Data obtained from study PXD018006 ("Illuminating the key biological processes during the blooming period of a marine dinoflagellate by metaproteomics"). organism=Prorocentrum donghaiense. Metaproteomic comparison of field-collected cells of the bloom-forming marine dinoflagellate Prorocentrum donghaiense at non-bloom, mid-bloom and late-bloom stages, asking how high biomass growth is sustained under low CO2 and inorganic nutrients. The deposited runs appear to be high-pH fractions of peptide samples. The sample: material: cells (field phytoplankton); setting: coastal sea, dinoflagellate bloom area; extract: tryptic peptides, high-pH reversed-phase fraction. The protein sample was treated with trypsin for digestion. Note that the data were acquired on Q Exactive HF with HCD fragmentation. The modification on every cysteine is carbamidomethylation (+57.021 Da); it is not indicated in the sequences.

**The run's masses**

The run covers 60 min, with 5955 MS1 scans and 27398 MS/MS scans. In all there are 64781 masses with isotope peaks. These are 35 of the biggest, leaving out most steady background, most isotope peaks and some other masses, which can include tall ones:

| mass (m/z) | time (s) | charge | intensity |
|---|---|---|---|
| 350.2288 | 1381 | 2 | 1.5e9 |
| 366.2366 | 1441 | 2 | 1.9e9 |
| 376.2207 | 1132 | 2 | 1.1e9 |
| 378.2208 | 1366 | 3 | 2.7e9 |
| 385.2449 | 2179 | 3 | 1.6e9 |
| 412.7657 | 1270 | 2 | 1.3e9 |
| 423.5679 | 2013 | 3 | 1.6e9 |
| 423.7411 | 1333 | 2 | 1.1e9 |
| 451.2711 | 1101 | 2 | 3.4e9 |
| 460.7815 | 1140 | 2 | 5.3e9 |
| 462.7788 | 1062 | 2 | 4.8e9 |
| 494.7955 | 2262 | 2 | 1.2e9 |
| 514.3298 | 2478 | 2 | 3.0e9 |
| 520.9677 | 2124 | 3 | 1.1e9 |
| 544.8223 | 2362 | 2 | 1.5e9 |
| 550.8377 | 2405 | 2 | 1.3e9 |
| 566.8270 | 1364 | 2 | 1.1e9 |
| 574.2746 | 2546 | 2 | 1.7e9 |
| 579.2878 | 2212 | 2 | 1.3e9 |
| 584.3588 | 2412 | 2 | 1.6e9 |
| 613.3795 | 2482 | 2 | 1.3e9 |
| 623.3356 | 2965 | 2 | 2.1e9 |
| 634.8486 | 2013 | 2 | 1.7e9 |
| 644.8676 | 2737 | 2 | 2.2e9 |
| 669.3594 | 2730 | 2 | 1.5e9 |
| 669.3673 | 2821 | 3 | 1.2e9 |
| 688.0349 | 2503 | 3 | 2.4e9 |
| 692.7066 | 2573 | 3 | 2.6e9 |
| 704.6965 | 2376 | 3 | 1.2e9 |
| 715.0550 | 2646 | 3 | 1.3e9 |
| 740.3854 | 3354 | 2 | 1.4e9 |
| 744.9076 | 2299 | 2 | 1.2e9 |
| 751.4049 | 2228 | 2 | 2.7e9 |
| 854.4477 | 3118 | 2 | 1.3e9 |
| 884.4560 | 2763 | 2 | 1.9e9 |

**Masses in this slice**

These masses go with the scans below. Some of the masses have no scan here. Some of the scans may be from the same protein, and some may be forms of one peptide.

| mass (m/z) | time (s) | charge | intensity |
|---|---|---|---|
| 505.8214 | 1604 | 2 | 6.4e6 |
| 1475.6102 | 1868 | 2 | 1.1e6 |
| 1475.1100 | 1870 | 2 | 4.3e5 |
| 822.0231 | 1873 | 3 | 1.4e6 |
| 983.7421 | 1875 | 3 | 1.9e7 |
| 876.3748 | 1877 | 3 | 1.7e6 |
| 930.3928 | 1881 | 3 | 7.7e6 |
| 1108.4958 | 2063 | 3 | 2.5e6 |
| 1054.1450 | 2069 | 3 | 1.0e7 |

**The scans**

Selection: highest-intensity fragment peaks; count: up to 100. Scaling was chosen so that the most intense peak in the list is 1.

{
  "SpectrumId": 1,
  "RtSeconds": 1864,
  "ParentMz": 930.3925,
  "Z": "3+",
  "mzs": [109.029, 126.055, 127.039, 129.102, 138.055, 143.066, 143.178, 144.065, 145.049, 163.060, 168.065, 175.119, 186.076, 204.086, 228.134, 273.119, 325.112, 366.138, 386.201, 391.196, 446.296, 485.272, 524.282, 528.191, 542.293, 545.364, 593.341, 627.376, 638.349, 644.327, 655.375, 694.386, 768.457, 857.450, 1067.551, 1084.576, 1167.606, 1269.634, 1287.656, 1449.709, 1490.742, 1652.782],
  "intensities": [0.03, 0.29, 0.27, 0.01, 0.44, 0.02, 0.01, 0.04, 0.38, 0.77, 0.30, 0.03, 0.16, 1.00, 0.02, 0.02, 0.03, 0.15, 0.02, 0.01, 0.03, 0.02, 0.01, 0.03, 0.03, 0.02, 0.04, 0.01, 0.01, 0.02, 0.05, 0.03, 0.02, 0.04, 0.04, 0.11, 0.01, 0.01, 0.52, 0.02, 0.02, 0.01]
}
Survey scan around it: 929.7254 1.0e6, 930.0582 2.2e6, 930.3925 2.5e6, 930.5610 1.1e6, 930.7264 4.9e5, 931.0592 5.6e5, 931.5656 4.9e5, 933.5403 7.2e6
Best candidate: LN(HexNAc2Hex8)YTGTFIR at M+2 (0.90)
Annotation: [(138.055, "ox HexNAc fragment"), (144.065, "ox HexNAc fragment"), (168.065, "ox HexNAc-2H2O"), (175.119, "y1"), (186.076, "ox HexNAc-H2O"), (204.086, "ox HexNAc"), (228.134, "b2"), (366.138, "ox HexHexNAc"), (391.196, "b3"), (528.191, "ox Hex2HexNAc"), (593.341, "y5"), (644.327, "Y1++"), (694.386, "y6"), (857.450, "y7"), (1084.576, "Y0"), (1287.656, "Y1"), (1490.742, "Y2"), (1652.782, "Y3")]

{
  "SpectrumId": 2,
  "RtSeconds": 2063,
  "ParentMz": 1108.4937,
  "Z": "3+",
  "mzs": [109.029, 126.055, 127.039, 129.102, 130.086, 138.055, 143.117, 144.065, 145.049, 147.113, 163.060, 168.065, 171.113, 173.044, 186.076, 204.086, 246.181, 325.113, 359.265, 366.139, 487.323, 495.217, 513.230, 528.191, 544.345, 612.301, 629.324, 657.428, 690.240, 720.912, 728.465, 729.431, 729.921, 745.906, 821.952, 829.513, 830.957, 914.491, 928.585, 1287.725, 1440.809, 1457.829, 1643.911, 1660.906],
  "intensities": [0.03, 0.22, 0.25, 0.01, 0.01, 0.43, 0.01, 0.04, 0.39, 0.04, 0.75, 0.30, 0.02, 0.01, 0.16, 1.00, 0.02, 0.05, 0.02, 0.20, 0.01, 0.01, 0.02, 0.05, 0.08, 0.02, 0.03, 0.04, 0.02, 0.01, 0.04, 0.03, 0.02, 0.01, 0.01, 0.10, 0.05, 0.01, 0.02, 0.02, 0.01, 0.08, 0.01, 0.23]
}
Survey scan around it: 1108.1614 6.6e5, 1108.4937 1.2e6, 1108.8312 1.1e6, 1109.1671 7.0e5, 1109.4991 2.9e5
Best candidate: VASGSN(HexNAc2Hex9)ITALGQLVK at M+1 (0.90)
Annotation: [(129.102, "y1-H2O"), (130.086, "y1-NH3"), (138.055, "ox HexNAc fragment"), (143.117, "a2"), (144.065, "ox HexNAc fragment"), (147.113, "y1"), (168.065, "ox HexNAc-2H2O"), (171.113, "b2"), (186.076, "ox HexNAc-H2O"), (204.086, "ox HexNAc"), (246.181, "y2"), (359.265, "y3"), (366.139, "ox HexHexNAc"), (487.323, "y4"), (528.191, "ox Hex2HexNAc"), (544.345, "y5"), (612.301, "b7-NH3"), (629.324, "b7"), (657.428, "y6"), (728.465, "y7"), (829.513, "y8"), (830.957, "Y1++"), (914.491, "b10"), (1287.725, "y13"), (1457.829, "Y0"), (1660.906, "Y1")]

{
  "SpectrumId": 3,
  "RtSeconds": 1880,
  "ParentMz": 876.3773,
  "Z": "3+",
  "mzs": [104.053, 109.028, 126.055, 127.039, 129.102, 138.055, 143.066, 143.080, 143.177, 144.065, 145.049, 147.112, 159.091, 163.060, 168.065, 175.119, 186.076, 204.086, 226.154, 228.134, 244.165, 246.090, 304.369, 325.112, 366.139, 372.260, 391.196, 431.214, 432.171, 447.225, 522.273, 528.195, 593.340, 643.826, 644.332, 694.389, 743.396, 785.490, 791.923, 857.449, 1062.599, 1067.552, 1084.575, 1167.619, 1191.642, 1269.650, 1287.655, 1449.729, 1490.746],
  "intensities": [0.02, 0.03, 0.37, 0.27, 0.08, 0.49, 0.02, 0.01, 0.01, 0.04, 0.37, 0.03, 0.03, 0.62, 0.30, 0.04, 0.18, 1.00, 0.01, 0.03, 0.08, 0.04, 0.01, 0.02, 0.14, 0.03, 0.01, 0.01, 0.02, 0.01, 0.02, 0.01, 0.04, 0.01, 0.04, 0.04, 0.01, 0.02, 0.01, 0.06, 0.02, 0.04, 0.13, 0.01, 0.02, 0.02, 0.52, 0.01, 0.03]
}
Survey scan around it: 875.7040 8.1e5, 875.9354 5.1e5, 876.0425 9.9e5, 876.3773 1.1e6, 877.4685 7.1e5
Best candidate: LN(HexNAc2Hex7)YTGTFIR at M+2 (0.90)
Annotation: [(138.055, "ox HexNAc fragment"), (144.065, "ox HexNAc fragment"), (168.065, "ox HexNAc-2H2O"), (175.119, "y1"), (186.076, "ox HexNAc-H2O"), (204.086, "ox HexNAc"), (228.134, "b2"), (366.139, "ox HexHexNAc"), (391.196, "b3"), (528.195, "ox Hex2HexNAc"), (593.340, "y5"), (644.332, "Y1++"), (694.389, "y6"), (857.449, "y7"), (1084.575, "Y0"), (1287.655, "Y1"), (1490.746, "Y2")]

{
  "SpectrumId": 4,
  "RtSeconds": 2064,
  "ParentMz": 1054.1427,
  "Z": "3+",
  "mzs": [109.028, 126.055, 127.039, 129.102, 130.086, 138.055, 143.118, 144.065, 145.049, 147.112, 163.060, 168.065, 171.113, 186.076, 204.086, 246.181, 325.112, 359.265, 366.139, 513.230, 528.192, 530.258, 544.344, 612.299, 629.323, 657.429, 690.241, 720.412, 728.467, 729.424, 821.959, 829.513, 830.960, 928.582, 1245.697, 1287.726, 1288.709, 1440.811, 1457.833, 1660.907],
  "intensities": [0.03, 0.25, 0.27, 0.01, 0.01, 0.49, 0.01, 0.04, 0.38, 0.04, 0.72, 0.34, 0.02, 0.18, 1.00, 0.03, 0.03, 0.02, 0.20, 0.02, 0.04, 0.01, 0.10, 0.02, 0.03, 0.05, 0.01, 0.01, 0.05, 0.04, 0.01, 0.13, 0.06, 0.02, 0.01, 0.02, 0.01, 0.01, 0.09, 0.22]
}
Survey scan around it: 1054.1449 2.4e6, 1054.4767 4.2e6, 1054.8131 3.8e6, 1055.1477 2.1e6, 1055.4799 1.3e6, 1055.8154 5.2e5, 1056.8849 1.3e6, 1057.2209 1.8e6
Best candidate: VASGSN(HexNAc2Hex8)ITALGQLVK (0.90)
Annotation: [(129.102, "y1-H2O"), (130.086, "y1-NH3"), (138.055, "ox HexNAc fragment"), (143.118, "a2"), (144.065, "ox HexNAc fragment"), (147.112, "y1"), (168.065, "ox HexNAc-2H2O"), (171.113, "b2"), (186.076, "ox HexNAc-H2O"), (204.086, "ox HexNAc"), (246.181, "y2"), (359.265, "y3"), (366.139, "ox HexHexNAc"), (528.192, "ox Hex2HexNAc"), (544.344, "y5"), (612.299, "b7-NH3"), (629.323, "b7"), (657.429, "y6"), (728.467, "y7"), (729.424, "Y0++"), (829.513, "y8"), (830.960, "Y1++"), (1287.726, "y13"), (1457.833, "Y0"), (1660.907, "Y1")]

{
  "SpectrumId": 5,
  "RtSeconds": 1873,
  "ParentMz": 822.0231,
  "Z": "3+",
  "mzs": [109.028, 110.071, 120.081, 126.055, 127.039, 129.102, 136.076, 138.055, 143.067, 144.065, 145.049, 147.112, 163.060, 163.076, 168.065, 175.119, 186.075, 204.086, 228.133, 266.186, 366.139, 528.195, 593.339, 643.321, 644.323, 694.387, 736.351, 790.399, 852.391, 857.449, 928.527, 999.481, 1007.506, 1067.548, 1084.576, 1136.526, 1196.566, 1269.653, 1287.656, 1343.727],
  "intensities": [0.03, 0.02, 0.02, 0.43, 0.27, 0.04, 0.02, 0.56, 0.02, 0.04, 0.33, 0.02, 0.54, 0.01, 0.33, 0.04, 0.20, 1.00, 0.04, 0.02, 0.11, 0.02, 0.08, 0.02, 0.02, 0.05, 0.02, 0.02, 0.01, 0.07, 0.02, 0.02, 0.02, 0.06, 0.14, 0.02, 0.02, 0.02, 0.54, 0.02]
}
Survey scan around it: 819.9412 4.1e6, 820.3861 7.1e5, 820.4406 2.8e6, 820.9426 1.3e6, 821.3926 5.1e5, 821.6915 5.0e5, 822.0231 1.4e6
Best candidate: LN(HexNAc2Hex6)YTGTFIR at M+1 (0.90)
Annotation: [(120.081, "Imm-F"), (136.076, "Imm-Y"), (138.055, "ox HexNAc fragment"), (144.065, "ox HexNAc fragment"), (168.065, "ox HexNAc-2H2O"), (175.119, "y1"), (186.075, "ox HexNAc-H2O"), (204.086, "ox HexNAc"), (228.133, "b2"), (366.139, "ox HexHexNAc"), (528.195, "ox Hex2HexNAc"), (593.339, "y5"), (694.387, "y6"), (857.449, "y7"), (1084.576, "Y0"), (1287.656, "Y1")]

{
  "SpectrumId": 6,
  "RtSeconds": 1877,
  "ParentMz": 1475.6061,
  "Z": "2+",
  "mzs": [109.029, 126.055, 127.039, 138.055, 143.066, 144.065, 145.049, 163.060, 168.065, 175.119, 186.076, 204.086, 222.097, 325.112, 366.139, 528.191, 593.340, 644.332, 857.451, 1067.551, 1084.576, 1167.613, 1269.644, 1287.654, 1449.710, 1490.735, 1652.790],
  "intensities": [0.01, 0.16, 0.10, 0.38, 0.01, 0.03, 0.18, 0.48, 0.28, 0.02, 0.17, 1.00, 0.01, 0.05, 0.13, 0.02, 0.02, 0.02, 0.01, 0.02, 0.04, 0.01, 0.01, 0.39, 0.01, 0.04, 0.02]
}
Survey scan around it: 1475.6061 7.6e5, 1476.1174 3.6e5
Best candidate: LN(HexNAc2Hex9)YTGTFIR at M+1 (0.90)
Annotation: [(138.055, "ox HexNAc fragment"), (144.065, "ox HexNAc fragment"), (168.065, "ox HexNAc-2H2O"), (175.119, "y1"), (186.076, "ox HexNAc-H2O"), (204.086, "ox HexNAc"), (366.139, "ox HexHexNAc"), (528.191, "ox Hex2HexNAc"), (593.340, "y5"), (644.332, "Y1++"), (857.451, "y7"), (1084.576, "Y0"), (1287.654, "Y1"), (1490.735, "Y2"), (1652.790, "Y3")]

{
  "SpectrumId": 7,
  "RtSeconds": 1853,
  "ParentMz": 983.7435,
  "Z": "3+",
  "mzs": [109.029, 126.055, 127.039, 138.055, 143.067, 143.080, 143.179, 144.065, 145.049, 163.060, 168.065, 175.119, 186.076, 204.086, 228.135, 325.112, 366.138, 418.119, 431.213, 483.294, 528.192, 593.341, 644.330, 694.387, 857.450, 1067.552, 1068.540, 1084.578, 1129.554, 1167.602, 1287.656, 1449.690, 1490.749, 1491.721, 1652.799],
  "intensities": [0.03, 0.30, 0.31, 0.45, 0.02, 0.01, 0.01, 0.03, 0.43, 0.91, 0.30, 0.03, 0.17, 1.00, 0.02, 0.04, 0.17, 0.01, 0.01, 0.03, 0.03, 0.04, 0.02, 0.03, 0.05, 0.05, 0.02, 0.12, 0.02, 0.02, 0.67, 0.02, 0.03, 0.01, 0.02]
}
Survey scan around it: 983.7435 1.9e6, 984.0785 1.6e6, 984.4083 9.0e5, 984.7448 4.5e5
Best candidate: LN(HexNAc2Hex9)YTGTFIR (0.90)
Annotation: [(138.055, "ox HexNAc fragment"), (144.065, "ox HexNAc fragment"), (168.065, "ox HexNAc-2H2O"), (175.119, "y1"), (186.076, "ox HexNAc-H2O"), (204.086, "ox HexNAc"), (228.135, "b2"), (366.138, "ox HexHexNAc"), (528.192, "ox Hex2HexNAc"), (593.341, "y5"), (644.330, "Y1++"), (694.387, "y6"), (857.450, "y7"), (1084.578, "Y0"), (1287.656, "Y1"), (1490.749, "Y2"), (1652.799, "Y3")]

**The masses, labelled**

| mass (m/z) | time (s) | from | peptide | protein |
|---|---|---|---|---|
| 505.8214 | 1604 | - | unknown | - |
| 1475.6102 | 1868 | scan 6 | LN(HexNAc2Hex9)YTGTFIR at M+1 | F-ATPase gamma subunit (A0ABN9S2D6) |
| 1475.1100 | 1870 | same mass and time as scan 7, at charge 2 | LN(HexNAc2Hex9)YTGTFIR | F-ATPase gamma subunit (A0ABN9S2D6) |
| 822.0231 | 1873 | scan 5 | LN(HexNAc2Hex6)YTGTFIR at M+1 | F-ATPase gamma subunit (A0ABN9S2D6) |
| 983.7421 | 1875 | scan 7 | LN(HexNAc2Hex9)YTGTFIR | F-ATPase gamma subunit (A0ABN9S2D6) |
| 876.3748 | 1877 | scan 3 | LN(HexNAc2Hex7)YTGTFIR at M+2 | F-ATPase gamma subunit (A0ABN9S2D6) |
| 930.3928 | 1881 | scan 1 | LN(HexNAc2Hex8)YTGTFIR at M+2 | F-ATPase gamma subunit (A0ABN9S2D6) |
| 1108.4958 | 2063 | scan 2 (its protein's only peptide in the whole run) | VASGSN(HexNAc2Hex9)ITALGQLVK at M+1 | Brix domain-containing protein (A0ABN9RF41) (rests on one peptide) |
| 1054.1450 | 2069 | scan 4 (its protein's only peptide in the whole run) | VASGSN(HexNAc2Hex8)ITALGQLVK | Brix domain-containing protein (A0ABN9RF41) (rests on one peptide) |